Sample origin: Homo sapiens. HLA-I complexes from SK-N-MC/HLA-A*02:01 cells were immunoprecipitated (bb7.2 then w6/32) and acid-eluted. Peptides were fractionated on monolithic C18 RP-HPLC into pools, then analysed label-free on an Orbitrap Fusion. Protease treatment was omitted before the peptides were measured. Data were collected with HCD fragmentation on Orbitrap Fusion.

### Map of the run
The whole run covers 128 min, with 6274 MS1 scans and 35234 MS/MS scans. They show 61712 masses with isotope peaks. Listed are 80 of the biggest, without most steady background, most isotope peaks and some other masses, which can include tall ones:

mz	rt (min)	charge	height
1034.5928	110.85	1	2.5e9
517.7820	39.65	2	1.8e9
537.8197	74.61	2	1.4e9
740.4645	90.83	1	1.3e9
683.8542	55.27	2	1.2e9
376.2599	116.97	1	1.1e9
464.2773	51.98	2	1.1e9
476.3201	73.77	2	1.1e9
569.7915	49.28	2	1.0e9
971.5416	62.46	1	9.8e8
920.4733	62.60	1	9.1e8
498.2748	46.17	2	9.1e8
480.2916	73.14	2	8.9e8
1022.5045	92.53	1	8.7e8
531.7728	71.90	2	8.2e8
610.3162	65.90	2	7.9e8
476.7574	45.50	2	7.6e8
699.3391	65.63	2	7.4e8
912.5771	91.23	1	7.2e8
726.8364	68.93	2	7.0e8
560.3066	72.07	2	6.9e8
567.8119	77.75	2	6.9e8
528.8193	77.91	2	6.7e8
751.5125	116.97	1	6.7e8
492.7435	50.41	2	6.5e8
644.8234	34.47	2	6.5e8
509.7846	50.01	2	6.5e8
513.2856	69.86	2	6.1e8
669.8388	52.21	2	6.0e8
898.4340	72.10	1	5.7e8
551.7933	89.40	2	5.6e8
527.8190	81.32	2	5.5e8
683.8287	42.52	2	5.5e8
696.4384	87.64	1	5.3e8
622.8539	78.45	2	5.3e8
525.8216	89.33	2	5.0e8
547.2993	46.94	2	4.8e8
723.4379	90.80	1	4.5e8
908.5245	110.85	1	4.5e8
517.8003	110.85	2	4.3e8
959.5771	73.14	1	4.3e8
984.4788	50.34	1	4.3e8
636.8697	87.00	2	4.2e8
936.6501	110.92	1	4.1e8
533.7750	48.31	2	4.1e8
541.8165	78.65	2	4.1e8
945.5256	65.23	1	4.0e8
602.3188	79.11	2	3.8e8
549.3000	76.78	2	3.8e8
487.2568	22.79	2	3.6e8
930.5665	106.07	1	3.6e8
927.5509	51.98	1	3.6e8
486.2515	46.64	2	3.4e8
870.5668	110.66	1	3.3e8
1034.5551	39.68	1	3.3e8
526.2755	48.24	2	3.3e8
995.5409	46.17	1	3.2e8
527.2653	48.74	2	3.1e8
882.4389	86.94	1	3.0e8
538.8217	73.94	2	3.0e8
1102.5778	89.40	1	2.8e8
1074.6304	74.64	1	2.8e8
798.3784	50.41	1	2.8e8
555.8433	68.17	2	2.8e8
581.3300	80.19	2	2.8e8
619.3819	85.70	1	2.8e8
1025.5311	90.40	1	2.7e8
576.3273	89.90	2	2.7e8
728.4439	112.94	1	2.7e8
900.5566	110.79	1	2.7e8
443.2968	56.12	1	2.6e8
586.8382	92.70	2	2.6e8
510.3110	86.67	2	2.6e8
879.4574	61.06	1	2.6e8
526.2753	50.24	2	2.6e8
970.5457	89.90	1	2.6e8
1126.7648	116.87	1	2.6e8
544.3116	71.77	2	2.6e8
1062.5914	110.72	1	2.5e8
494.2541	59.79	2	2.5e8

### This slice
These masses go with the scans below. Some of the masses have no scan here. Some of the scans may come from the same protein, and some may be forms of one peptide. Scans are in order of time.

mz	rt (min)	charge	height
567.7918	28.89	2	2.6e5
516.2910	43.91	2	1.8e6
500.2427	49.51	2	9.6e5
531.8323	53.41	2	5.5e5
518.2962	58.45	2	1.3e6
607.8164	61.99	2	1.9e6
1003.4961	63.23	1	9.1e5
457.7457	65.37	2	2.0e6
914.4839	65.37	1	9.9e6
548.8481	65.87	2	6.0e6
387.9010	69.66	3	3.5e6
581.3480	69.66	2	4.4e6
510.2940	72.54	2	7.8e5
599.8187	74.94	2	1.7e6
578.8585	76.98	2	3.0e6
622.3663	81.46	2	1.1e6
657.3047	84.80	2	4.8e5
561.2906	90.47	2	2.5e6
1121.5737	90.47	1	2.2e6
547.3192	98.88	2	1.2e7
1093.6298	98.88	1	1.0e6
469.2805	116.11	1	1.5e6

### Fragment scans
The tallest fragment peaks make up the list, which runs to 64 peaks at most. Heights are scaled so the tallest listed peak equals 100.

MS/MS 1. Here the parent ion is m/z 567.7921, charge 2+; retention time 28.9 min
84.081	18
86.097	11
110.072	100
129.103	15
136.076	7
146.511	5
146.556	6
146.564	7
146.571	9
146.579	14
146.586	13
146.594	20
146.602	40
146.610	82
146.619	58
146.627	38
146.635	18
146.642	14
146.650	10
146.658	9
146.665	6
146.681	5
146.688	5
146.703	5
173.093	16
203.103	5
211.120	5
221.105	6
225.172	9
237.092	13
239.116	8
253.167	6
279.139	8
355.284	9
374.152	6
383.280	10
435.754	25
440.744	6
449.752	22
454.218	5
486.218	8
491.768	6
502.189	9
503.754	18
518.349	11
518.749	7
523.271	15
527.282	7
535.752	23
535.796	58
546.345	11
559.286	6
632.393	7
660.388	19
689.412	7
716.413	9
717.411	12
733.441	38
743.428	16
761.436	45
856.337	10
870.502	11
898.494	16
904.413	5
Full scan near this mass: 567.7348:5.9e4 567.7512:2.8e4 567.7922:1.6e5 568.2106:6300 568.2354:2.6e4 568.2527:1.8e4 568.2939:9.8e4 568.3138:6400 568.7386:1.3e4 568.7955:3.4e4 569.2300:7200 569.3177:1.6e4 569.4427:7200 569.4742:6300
Peak assignments: 237.092 is y2+ | 374.152 is y3+ | 383.280 is b3+ | 546.345 is b4+ | 660.388 is b5+ | 761.436 is b6+ | 898.494 is b7+ | 449.752 is b7++ | 523.271 is b8++ | 173.093 is y2-CH4SO+ | 253.167 is b2-NH3+ | 743.428 is b6-H2O+ | 440.744 is b7-H2O++ | 355.284 is a3+ | 518.349 is a4+ | 632.393 is a5+ | 733.441 is a6+ | 870.502 is a7+ | 535.796 is parent-CH4SO++ | 559.286 is parent-NH3++ | 86.097 is immonium L/I | 110.072 is immonium H | 136.076 is immonium Y
Peptide candidates:
1) RLIYNTHM[Oxidation]A [99%]

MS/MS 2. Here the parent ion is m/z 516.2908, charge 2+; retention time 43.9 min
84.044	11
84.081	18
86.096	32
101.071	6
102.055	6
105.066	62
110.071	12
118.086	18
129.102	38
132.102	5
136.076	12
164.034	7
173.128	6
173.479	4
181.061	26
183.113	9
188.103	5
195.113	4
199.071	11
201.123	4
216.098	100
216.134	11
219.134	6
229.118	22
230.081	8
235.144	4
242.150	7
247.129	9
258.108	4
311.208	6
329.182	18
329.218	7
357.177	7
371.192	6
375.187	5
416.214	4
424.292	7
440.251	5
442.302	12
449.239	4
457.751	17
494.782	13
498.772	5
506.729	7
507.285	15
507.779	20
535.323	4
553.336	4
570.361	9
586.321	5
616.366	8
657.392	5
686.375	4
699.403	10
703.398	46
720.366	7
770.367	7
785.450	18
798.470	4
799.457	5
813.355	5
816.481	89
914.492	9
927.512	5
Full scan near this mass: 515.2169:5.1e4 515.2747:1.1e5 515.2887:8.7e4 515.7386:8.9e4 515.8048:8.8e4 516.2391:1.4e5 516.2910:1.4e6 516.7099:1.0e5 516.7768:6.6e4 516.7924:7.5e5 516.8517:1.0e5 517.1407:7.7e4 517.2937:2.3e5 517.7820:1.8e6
Peak assignments: 118.086 is y1+ | 247.129 is y2+ | 375.187 is y3+ | 616.366 is y5+ | 703.398 is y6+ | 816.481 is y7+ | 216.098 is b2+ | 329.182 is b3+ | 416.214 is b4+ | 657.392 is b6+ | 785.450 is b7+ | 914.492 is b8+ | 457.751 is b8++ | 229.118 is y2-H2O+ | 357.177 is y3-H2O+ | 686.375 is y6-NH3+ | 798.470 is y7-H2O+ | 799.457 is y7-NH3+ | 927.512 is y8-NH3+ | 199.071 is b2-NH3+ | 449.239 is b8-NH3++ | 188.103 is a2+ | 507.285 is parent-H2O++ | 507.779 is parent-NH3++ | 173.128 is LS-CO internal | 183.113 is LS-H2O internal | 201.123 is LS internal | 216.134 is SK internal | 242.150 is QL internal | 258.108 is QE internal | 311.208 is LSK-H2O internal | 329.218 is LSK internal | 371.192 is LQE internal | 442.302 is LSKL internal | 84.044 is immonium E-H2O | 84.081 is immonium K-NH3 | 86.096 is immonium L/I | 101.071 is immonium Q | 102.055 is immonium E
Peptide candidates:
1) SQLSKLQEV [99%]

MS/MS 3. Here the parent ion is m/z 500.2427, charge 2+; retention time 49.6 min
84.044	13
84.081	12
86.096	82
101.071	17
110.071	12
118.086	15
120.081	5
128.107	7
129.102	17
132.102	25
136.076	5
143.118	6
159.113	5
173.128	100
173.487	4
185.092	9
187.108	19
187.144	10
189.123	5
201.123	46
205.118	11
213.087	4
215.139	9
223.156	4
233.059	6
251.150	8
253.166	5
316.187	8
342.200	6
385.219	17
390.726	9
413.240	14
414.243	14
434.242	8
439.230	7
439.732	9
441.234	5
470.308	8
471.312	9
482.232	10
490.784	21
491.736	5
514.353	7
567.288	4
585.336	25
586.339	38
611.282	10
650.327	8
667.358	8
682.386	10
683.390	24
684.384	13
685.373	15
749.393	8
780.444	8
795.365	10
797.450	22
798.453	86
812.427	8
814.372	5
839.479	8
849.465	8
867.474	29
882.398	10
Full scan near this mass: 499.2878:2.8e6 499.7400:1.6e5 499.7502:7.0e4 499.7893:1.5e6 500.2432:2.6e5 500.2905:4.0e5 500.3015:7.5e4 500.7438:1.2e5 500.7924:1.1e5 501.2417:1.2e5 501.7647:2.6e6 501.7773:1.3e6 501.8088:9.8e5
Peak assignments: 118.086 is y1+ | 205.118 is y2+ | 611.282 is b5+ | 795.365 is b7+ | 882.398 is b8+ | 187.108 is y2-H2O+ | 84.081 is immonium K-NH3 | 120.081 is immonium F | 136.076 is immonium Y
Peptide candidates:
1) KGFDYPSSV [90%]
Probable second peptide in the scan: TVIRDPPSI, charge 2, m/z 499.29; its peaks: 132.102 is y1+ | 201.123 is b2+ | 316.187 is y3+ | 413.240 is y4+ | 470.308 is b4+ | 585.336 is b5+ | 682.386 is b6+ | 797.450 is y7+

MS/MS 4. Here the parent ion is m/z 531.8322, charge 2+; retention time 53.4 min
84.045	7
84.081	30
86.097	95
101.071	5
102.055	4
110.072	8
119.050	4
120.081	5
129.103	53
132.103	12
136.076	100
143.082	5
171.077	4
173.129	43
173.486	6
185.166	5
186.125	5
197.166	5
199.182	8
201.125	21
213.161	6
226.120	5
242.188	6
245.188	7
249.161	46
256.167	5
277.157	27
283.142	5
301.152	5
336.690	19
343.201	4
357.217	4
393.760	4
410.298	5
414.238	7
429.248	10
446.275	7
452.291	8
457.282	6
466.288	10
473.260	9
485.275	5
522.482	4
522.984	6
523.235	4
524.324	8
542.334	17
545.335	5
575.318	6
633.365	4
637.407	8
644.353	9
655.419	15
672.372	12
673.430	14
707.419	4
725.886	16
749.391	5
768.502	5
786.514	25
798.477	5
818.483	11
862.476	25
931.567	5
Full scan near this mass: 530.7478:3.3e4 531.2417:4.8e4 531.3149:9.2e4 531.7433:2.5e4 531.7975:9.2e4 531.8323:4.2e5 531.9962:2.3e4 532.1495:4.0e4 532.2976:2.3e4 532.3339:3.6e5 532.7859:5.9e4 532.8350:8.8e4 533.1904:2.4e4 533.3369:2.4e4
Peak assignments: 132.103 is y1+ | 245.188 is y2+ | 545.335 is y5+ | 673.430 is y6+ | 786.514 is y7+ | 393.760 is y7++ | 277.157 is b2+ | 633.365 is b5+ | 818.483 is b7+ | 931.567 is b8+ | 466.288 is b8++ | 655.419 is y6-H2O+ | 768.502 is y7-H2O+ | 672.372 is b6-H2O+ | 336.690 is b6-H2O++ | 457.282 is b8-H2O++ | 249.161 is a2+ | 186.125 is GK internal | 242.188 is IK internal | 301.152 is KDG internal | 357.217 is IKD internal | 414.238 is IKDG internal | 429.248 is KDGK internal | 84.081 is immonium K-NH3 | 86.097 is immonium L/I | 136.076 is immonium Y
Peptide candidates:
1) YLIKDGKLI [99%]

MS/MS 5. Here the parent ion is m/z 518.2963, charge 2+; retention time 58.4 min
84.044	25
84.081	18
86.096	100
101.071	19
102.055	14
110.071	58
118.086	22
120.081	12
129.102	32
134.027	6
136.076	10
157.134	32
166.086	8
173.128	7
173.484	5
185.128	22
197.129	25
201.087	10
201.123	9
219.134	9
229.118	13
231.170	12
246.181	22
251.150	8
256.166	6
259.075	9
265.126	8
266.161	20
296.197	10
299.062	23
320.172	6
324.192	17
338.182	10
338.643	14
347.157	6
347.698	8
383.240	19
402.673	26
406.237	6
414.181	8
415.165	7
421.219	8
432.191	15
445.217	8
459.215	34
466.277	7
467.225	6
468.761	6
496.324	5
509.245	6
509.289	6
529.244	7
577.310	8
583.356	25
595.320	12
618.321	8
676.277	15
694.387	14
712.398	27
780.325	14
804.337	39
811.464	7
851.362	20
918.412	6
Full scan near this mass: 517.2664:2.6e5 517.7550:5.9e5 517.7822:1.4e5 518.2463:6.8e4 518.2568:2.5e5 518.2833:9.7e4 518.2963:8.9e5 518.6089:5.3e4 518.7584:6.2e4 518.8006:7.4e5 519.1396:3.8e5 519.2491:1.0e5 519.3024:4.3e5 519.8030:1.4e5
Peak assignments: 118.086 is y1+ | 246.181 is y2+ | 383.240 is y3+ | 496.324 is y4+ | 583.356 is y5+ | 712.398 is y6+ | 811.464 is y7+ | 406.237 is y7++ | 324.192 is b3+ | 694.387 is y6-H2O+ | 347.698 is y6-H2O++ | 84.044 is a1+ | 197.129 is a2+ | 296.197 is a3+ | 509.289 is parent-H2O++ | 320.172 is SLH-H2O internal | 338.182 is SLH internal | 466.277 is SLHK internal | 467.225 is ESLH internal | 84.081 is immonium K-NH3 | 86.096 is immonium L/I | 101.071 is immonium Q | 102.055 is immonium E | 110.071 is immonium H
Peptide candidates:
1) [Gln->pyro-Glu]-QLVESLHKV [99%]

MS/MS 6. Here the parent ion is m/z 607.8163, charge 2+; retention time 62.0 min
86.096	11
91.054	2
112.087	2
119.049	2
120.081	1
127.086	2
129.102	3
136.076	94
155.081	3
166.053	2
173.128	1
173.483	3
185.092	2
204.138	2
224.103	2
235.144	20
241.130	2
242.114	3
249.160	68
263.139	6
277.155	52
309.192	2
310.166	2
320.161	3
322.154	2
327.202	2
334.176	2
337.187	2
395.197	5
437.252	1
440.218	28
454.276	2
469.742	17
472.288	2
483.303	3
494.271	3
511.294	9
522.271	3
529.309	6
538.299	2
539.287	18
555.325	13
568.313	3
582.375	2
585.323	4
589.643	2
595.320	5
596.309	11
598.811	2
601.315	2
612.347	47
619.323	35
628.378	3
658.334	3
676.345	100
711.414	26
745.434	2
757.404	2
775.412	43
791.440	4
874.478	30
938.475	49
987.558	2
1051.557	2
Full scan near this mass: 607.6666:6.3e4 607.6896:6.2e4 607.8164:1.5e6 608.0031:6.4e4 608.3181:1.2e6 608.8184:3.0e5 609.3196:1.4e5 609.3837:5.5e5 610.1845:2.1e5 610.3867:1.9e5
Peak assignments: 166.053 is y1+ | 322.154 is y2+ | 522.271 is y4+ | 619.323 is y5+ | 310.166 is y5++ | 676.345 is y6+ | 775.412 is y7+ | 938.475 is y8+ | 469.742 is y8++ | 1051.557 is y9+ | 277.155 is b2+ | 440.218 is b3+ | 539.287 is b4+ | 596.309 is b5+ | 555.325 is y5-CH4SO+ | 601.315 is y5-H2O+ | 612.347 is y6-CH4SO+ | 658.334 is y6-H2O+ | 711.414 is y7-CH4SO+ | 757.404 is y7-H2O+ | 874.478 is y8-CH4SO+ | 987.558 is y9-CH4SO+ | 249.160 is a2+ | 511.294 is a4+ | 568.313 is a5+ | 598.811 is parent-H2O++ | 127.086 is GP-CO internal | 155.081 is GP internal | 185.092 is PS internal | 224.103 is GPS-H2O internal | 235.144 is YV-CO internal | 242.114 is GPS internal | 263.139 is YV internal | 320.161 is YVG internal | 454.276 is PSLR internal | 86.096 is immonium L/I | 112.087 is immonium R-NH3 | 136.076 is immonium Y
Peptide candidates:
1) YLYVGPSLRM[Oxidation] [99%]

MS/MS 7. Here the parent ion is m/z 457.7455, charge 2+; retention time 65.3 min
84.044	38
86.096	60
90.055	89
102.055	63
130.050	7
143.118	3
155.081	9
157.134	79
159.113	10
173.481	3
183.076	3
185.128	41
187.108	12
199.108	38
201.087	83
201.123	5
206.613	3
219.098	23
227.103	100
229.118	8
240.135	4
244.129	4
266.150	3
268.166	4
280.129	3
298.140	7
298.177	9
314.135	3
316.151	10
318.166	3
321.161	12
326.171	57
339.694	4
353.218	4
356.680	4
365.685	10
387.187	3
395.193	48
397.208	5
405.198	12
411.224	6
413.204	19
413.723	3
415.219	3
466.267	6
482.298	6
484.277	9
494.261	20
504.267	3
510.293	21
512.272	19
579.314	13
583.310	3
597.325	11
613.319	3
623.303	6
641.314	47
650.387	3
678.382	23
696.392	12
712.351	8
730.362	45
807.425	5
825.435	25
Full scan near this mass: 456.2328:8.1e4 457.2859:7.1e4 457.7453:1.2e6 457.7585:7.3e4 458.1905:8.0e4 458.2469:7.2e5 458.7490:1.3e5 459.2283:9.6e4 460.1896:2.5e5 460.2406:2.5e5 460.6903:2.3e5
Peak assignments: 90.055 is y1+ | 219.098 is y2+ | 318.166 is y3+ | 405.198 is y4+ | 504.267 is y5+ | 730.362 is y7+ | 185.128 is b2+ | 411.224 is b4+ | 510.293 is b5+ | 597.325 is b6+ | 696.392 is b7+ | 825.435 is b8+ | 201.087 is y2-H2O+ | 387.187 is y4-H2O+ | 712.351 is y7-H2O+ | 579.314 is b6-H2O+ | 678.382 is b7-H2O+ | 807.425 is b8-H2O+ | 157.134 is a2+ | 482.298 is a5+ | 159.113 is VS-CO internal | 187.108 is VS internal | 199.108 is PE-CO internal | 201.123 is EV-CO internal | 227.103 is PE internal | 229.118 is EV internal | 298.140 is EVS-H2O internal | 316.151 is EVS internal | 326.171 is PEV internal | 413.204 is PEVS internal | 415.219 is EVSV internal | 512.272 is PEVSV internal | 641.314 is PEVSVE internal | 84.044 is immonium E-H2O | 86.096 is immonium L/I | 102.055 is immonium E
Peptide candidates:
1) ALPEVSVEA [99%]

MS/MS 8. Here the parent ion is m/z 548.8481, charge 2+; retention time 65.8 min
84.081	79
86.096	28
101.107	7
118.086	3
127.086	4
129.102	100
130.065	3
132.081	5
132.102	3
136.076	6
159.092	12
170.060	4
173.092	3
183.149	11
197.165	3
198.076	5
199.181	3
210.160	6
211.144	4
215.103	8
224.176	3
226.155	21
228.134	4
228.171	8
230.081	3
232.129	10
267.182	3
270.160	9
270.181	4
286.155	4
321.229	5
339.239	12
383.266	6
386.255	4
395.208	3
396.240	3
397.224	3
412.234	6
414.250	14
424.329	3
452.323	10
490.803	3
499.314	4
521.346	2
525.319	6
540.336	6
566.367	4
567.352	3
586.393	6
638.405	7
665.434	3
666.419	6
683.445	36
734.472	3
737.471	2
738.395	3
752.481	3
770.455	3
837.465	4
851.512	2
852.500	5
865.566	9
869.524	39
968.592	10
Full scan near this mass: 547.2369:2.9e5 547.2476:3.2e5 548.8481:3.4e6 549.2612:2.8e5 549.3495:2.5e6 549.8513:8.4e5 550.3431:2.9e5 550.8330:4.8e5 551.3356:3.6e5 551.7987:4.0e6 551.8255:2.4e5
Peak assignments: 118.086 is y1+ | 232.129 is y2+ | 586.393 is y5+ | 683.445 is y6+ | 869.524 is y7+ | 968.592 is y8+ | 228.171 is b2+ | 414.250 is b3+ | 752.481 is b6+ | 865.566 is b7+ | 215.103 is y2-NH3+ | 666.419 is y6-NH3+ | 852.500 is y7-NH3+ | 210.160 is b2-H2O+ | 211.144 is b2-NH3+ | 396.240 is b3-H2O+ | 397.224 is b3-NH3+ | 734.472 is b6-H2O+ | 101.107 is a1+ | 386.255 is a3+ | 540.336 is parent-NH3++ | 339.239 is PKL internal | 412.234 is WPK internal | 452.323 is PKLL internal | 525.319 is WPKL internal | 566.367 is PKLLN internal | 84.081 is immonium K-NH3 | 86.096 is immonium L/I | 159.092 is immonium W
Peptide candidates:
1) KVWPKLLNV [99%]

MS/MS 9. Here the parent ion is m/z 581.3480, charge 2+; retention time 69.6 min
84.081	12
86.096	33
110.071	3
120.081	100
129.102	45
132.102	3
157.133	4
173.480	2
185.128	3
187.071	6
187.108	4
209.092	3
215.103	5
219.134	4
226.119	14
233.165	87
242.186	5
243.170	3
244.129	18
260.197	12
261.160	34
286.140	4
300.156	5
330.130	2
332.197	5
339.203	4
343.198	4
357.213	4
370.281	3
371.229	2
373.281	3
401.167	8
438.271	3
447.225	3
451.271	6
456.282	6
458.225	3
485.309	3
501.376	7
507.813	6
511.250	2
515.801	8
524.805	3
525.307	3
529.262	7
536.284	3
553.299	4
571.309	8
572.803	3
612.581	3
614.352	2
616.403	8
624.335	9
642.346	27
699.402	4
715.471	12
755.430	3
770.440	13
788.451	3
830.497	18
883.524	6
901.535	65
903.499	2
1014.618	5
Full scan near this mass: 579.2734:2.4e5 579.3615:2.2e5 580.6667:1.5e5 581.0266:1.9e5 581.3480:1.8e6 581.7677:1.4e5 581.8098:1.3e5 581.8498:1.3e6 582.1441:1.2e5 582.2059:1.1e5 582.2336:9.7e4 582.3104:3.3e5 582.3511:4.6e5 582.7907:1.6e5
Peak assignments: 132.102 is y1+ | 260.197 is y2+ | 373.281 is y3+ | 501.376 is y4+ | 616.403 is y5+ | 715.471 is y6+ | 830.497 is y7+ | 901.535 is y8+ | 451.271 is y8++ | 1014.618 is y9+ | 507.813 is y9++ | 261.160 is b2+ | 332.197 is b3+ | 447.225 is b4+ | 515.801 is b9++ | 242.186 is y2-H2O+ | 243.170 is y2-NH3+ | 883.524 is y8-H2O+ | 233.165 is a2+ | 157.133 is LA-CO internal | 185.128 is LA internal | 187.071 is AD internal | 187.108 is DV-CO internal | 215.103 is DV internal | 244.129 is DK internal | 286.140 is ADV internal | 300.156 is LAD internal | 330.130 is DVD internal | 343.198 is VDK internal | 357.213 is DKL internal | 370.281 is KLK internal | 401.167 is ADVD internal | 456.282 is VDKL internal | 458.225 is DVDK internal | 485.309 is DKLK internal | 84.081 is immonium K-NH3 | 86.096 is immonium L/I | 120.081 is immonium F
Peptide candidates:
1) FLADVDKLKL [99%]

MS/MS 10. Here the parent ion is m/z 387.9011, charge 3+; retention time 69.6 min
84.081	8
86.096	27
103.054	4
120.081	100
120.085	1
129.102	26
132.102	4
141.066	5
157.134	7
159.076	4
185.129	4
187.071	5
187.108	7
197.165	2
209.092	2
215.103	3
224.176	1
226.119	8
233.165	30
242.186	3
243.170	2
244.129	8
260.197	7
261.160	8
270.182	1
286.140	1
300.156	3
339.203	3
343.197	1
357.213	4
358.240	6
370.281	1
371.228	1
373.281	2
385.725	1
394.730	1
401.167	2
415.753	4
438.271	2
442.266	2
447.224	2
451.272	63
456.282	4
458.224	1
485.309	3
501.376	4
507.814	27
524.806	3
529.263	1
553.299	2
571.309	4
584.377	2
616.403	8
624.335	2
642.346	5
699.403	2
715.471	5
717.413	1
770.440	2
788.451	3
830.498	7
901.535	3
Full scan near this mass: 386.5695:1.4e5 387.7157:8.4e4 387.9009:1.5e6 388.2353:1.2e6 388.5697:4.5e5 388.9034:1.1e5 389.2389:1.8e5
The same neutral mass as scan 9, in a different charge state and at about the same time. Recurring here: that scan's y3+, y4+, y5+, y6+, y7+, y8+, y8++ and y9++.
Peak assignments: 132.102 is y1+ | 260.197 is y2+ | 373.281 is y3+ | 501.376 is y4+ | 616.403 is y5+ | 715.471 is y6+ | 358.240 is y6++ | 830.498 is y7+ | 415.753 is y7++ | 901.535 is y8+ | 451.272 is y8++ | 507.814 is y9++ | 261.160 is b2+ | 447.224 is b4+ | 242.186 is y2-H2O+ | 243.170 is y2-NH3+ | 442.266 is y8-H2O++ | 233.165 is a2+ | 157.134 is LA-CO internal | 159.076 is AD-CO internal | 185.129 is LA internal | 187.071 is AD internal | 187.108 is DV-CO internal | 215.103 is DV internal | 244.129 is DK internal | 286.140 is ADV internal | 300.156 is LAD internal | 343.197 is VDK internal | 357.213 is DKL internal | 370.281 is KLK internal | 401.167 is ADVD internal | 456.282 is VDKL internal | 458.224 is DVDK internal | 485.309 is DKLK internal | 84.081 is immonium K-NH3 | 86.096 is immonium L/I | 120.081 is immonium F
Peptide candidates:
1) FLADVDKLKL [99%]

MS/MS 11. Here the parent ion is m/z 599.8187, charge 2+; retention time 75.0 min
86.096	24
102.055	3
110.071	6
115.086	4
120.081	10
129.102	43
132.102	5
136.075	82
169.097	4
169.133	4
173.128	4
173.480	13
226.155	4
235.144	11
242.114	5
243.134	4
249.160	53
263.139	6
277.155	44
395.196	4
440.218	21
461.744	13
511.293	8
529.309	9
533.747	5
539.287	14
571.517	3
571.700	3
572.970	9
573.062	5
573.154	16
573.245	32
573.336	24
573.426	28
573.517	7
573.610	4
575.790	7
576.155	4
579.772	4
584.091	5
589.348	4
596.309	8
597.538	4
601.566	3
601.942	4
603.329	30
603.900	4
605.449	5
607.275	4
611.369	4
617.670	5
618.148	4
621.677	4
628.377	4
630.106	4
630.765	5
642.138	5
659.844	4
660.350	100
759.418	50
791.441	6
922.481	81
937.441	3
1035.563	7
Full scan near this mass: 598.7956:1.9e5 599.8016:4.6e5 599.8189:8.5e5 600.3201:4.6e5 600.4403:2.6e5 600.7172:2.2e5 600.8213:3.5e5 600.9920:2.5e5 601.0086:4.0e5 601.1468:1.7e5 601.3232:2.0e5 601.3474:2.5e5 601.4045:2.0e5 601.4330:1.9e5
Compared with scan 6, this peptide measures about 16.00 Da lighter. Recurring here: scan 6's b2+, b3+, b4+ and b5+. Shifted by that mass, divided by the ion's charge: that scan's y5+ to 603.329, y6+ to 660.350, y7+ to 759.418, y8+ to 922.481, y8++ to 461.744.
Peak assignments: 603.329 is y5+ | 660.350 is y6+ | 759.418 is y7+ | 922.481 is y8+ | 461.744 is y8++ | 1035.563 is y9+ | 277.155 is b2+ | 440.218 is b3+ | 539.287 is b4+ | 596.309 is b5+ | 249.160 is a2+ | 511.293 is a4+ | 235.144 is YV-CO internal | 242.114 is GPS internal | 263.139 is YV internal | 86.096 is immonium L/I | 136.075 is immonium Y
Peptide candidates:
1) YLYVGPSLRM [99%]

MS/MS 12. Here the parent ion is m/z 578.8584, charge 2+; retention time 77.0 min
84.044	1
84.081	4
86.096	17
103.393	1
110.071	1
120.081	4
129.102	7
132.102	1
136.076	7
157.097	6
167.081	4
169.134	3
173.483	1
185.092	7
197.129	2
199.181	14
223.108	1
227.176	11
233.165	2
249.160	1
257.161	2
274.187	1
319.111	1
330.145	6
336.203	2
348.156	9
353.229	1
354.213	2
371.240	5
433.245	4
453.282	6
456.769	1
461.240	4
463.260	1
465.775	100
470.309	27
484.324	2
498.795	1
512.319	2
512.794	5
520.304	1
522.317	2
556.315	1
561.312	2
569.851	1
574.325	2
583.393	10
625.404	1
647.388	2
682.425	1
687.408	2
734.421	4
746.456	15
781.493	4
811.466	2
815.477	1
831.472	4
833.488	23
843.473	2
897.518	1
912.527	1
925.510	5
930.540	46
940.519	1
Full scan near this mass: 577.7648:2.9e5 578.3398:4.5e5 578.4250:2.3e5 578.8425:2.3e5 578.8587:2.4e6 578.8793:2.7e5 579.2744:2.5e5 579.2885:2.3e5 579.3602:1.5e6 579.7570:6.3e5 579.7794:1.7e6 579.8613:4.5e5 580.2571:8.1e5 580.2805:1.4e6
Peak assignments: 274.187 is y2+ | 470.309 is y4+ | 583.393 is y5+ | 746.456 is y6+ | 833.488 is y7+ | 930.540 is y8+ | 465.775 is y8++ | 522.317 is y9++ | 227.176 is b2+ | 574.325 is b5+ | 687.408 is b6+ | 257.161 is y2-NH3+ | 453.282 is y4-NH3+ | 815.477 is y7-H2O+ | 912.527 is y8-H2O+ | 456.769 is y8-H2O++ | 556.315 is b5-H2O+ | 199.181 is a2+ | 569.851 is parent-H2O++ | 157.097 is PS-CO internal | 167.081 is PS-H2O internal | 169.134 is PV-CO internal | 185.092 is PS internal | 197.129 is PV internal | 330.145 is PSY-H2O internal | 348.156 is PSY internal | 353.229 is PVR internal | 461.240 is LPSY internal | 86.096 is immonium L/I | 136.076 is immonium Y
Peptide candidates:
1) ILPSYIPVRV [95%]
2) ILPSYIVPRV [5%]
These differ by one swap of neighbours.
Probable second peptide in the scan: RLIEIGENVL, charge 2, m/z 578.34; its peaks: 132.102 is y1+ | 512.319 is b4+ | 625.404 is b5+ | 682.425 is b6+ | 811.466 is b7+ | 925.510 is b8+

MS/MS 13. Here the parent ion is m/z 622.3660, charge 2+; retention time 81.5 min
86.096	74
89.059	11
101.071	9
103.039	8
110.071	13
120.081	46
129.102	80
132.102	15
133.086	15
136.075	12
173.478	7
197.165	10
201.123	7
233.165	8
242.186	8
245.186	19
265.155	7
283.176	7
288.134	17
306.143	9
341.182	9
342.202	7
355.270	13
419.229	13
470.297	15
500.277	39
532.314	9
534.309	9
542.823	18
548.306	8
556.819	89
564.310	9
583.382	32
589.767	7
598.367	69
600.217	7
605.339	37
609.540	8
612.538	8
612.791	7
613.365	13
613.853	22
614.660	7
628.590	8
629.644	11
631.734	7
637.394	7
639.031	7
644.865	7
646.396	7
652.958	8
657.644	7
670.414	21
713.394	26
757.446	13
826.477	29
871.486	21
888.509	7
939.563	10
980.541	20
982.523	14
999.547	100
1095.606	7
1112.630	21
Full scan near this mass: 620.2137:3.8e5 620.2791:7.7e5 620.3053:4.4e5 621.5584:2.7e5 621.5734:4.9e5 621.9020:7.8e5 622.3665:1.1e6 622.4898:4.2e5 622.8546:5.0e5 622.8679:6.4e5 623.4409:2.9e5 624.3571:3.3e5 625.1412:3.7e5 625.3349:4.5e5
Peak assignments: 132.102 is y1+ | 245.186 is y2+ | 242.186 is b2+ | 355.270 is b3+ | 470.297 is b4+ | 583.382 is b5+ | 670.414 is b6+ | 757.446 is b7+ | 871.486 is b8+ | 999.547 is b9+ | 500.277 is b9++ | 1112.630 is b10+ | 556.819 is b10++ | 982.523 is b9-NH3+ | 1095.606 is b10-NH3+ | 548.306 is b10-NH3++ | 613.365 is parent-H2O++ | 613.853 is parent-NH3++ | 201.123 is LS internal | 342.202 is LLD internal | 86.096 is immonium L/I | 101.071 is immonium Q
Peptide candidates:
1) KLLDLSSNQLI [99%]

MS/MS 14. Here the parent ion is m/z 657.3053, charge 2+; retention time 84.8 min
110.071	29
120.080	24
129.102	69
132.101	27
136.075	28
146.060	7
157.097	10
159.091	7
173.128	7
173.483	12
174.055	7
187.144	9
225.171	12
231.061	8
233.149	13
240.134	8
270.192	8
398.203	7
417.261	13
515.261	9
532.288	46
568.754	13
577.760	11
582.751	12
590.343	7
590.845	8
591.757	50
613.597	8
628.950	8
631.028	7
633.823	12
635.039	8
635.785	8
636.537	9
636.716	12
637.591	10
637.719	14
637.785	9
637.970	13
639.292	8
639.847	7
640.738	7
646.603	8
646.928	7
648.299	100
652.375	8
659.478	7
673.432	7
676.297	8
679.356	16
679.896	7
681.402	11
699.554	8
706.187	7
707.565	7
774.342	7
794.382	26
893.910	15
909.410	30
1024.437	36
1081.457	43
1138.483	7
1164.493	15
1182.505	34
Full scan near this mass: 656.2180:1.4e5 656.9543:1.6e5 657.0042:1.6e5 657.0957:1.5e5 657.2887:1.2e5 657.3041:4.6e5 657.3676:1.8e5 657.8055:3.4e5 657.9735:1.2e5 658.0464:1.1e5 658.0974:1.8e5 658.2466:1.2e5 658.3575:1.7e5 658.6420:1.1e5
Peak assignments: 132.101 is y1+ | 233.149 is y2+ | 270.192 is b2+ | 417.261 is b3+ | 532.288 is b4+ | 679.356 is b5+ | 794.382 is b6+ | 909.410 is b7+ | 1024.437 is b8+ | 1081.457 is b9+ | 1182.505 is b10+ | 591.757 is b10++ | 515.261 is b4-NH3+ | 1164.493 is b10-H2O+ | 582.751 is b10-H2O++ | 648.299 is parent-H2O++ | 231.061 is DD internal | 120.080 is immonium F
Peptide candidates:
1) RIFDFDDDGTL [99%]

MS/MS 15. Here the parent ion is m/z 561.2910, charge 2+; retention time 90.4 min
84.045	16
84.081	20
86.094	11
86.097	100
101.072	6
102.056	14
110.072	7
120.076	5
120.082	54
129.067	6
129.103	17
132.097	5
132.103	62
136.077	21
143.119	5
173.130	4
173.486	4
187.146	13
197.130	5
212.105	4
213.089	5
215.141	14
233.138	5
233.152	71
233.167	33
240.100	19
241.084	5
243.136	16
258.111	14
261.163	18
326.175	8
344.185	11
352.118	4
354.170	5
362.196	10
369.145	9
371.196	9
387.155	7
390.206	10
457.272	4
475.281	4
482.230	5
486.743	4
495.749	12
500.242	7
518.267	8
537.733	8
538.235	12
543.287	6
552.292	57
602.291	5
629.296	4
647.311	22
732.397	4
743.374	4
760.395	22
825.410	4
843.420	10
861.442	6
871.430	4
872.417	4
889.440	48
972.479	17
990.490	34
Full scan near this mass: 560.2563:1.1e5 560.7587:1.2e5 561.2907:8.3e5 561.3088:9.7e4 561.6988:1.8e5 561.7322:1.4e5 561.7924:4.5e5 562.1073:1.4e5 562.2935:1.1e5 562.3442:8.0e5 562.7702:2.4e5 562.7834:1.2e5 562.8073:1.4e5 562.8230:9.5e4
Peak assignments: 132.103 is y1+ | 233.152 is y2+ | 362.196 is y3+ | 475.281 is y4+ | 261.163 is b2+ | 390.206 is b3+ | 518.267 is b4+ | 647.311 is b5+ | 760.395 is b6+ | 889.440 is b7+ | 990.490 is b8+ | 215.141 is y2-H2O+ | 344.185 is y3-H2O+ | 457.272 is y4-H2O+ | 843.420 is y7-H2O+ | 629.296 is b5-H2O+ | 743.374 is b6-NH3+ | 871.430 is b7-H2O+ | 872.417 is b7-NH3+ | 972.479 is b8-H2O+ | 233.167 is a2+ | 732.397 is a6+ | 861.442 is a7+ | 552.292 is parent-H2O++ | 240.100 is EQ-H2O internal | 243.136 is LE internal | 258.111 is EQ internal | 369.145 is EQE-H2O internal | 371.196 is LEQ internal | 387.155 is EQE internal | 500.242 is LEQE internal | 84.045 is immonium E-H2O | 86.097 is immonium L/I | 101.072 is immonium Q | 102.056 is immonium E | 120.082 is immonium F
Peptide candidates:
1) FLEQELETI [99%]

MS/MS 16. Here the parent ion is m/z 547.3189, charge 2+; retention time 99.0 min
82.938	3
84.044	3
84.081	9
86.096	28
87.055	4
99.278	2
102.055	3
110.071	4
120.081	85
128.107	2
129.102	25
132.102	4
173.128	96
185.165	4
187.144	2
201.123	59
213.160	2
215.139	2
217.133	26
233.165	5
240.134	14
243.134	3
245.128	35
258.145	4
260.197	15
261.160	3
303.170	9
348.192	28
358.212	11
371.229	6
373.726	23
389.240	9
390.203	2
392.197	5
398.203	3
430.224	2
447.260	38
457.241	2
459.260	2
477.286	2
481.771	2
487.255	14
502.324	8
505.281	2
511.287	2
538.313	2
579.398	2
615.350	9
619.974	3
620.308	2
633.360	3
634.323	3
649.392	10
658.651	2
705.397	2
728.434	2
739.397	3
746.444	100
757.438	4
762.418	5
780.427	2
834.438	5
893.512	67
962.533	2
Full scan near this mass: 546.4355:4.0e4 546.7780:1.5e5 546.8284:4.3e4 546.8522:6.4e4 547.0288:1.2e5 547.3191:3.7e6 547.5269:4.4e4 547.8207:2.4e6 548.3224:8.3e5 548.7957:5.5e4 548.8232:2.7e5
Peak assignments: 132.102 is y1+ | 260.197 is y2+ | 389.240 is y3+ | 502.324 is y4+ | 649.392 is y5+ | 746.444 is y6+ | 373.726 is y6++ | 893.512 is y7+ | 447.260 is y7++ | 201.123 is b2+ | 348.192 is b3+ | 705.397 is b6+ | 834.438 is b7+ | 962.533 is b8+ | 481.771 is b8++ | 371.229 is y3-H2O+ | 728.434 is y6-H2O+ | 173.128 is a2+ | 538.313 is parent-H2O++ | 215.139 is IE-CO internal | 217.133 is FP-CO internal | 233.165 is LF-CO internal | 240.134 is EK-H2O internal | 243.134 is IE internal | 245.128 is FP internal | 258.145 is EK internal | 261.160 is LF internal | 358.212 is LFP internal | 390.203 is FIE internal | 392.197 is FPF internal | 487.255 is PFIE internal | 505.281 is LFPF internal | 615.350 is PFIEK internal | 84.044 is immonium E-H2O | 84.081 is immonium K-NH3 | 86.096 is immonium L/I | 102.055 is immonium E | 120.081 is immonium F
Peptide candidates:
1) SLFPFIEKL [99%]

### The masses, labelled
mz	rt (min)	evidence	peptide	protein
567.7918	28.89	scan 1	RLIYNTHM[Oxidation]A	CKAP5
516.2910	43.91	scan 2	SQLSKLQEV	TBCE
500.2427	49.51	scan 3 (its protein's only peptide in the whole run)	KGFDYPSSV	ZNF441 (rests on one peptide)
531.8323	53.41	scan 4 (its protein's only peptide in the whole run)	YLIKDGKLI	RPL3 (rests on one peptide)
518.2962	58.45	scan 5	[Gln->pyro-Glu]-QLVESLHKV	NUP54
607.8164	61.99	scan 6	YLYVGPSLRM[Oxidation]	CKAP5
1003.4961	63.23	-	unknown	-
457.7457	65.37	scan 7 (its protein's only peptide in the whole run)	ALPEVSVEA	MAP7D3 (rests on one peptide)
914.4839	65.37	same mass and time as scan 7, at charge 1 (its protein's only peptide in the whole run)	ALPEVSVEA	MAP7D3 (rests on one peptide)
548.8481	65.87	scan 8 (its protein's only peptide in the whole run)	KVWPKLLNV	TBC1D20 (rests on one peptide)
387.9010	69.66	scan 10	FLADVDKLKL	CKAP5
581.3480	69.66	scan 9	FLADVDKLKL	CKAP5
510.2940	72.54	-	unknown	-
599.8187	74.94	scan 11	YLYVGPSLRM	CKAP5
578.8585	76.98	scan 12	ILPSYIPVRV	TUBGCP4
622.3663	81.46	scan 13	KLLDLSSNQLI	TBCE
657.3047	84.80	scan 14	RIFDFDDDGTL	CIB1
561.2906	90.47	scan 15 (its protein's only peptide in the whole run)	FLEQELETI	PLTP (rests on one peptide)
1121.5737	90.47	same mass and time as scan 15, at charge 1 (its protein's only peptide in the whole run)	FLEQELETI	PLTP (rests on one peptide)
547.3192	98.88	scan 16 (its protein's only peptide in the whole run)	SLFPFIEKL	ASAP3 (rests on one peptide)
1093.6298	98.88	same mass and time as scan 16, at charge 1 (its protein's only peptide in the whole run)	SLFPFIEKL	ASAP3 (rests on one peptide)
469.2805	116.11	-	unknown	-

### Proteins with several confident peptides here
- Scans 1, 6, 9, 10 and 11: 3 peptides of Cytoskeleton-associated protein 5 (CKAP5, Q14008). These scans cover residues 478-487, 783-792 and 1593-1601 of its 2032 residues.
- Scans 2 and 13: 2 peptides of Tubulin-specific chaperone E (TBCE, Q15813). These scans cover residues 124-132 and 255-265 of its 527 residues.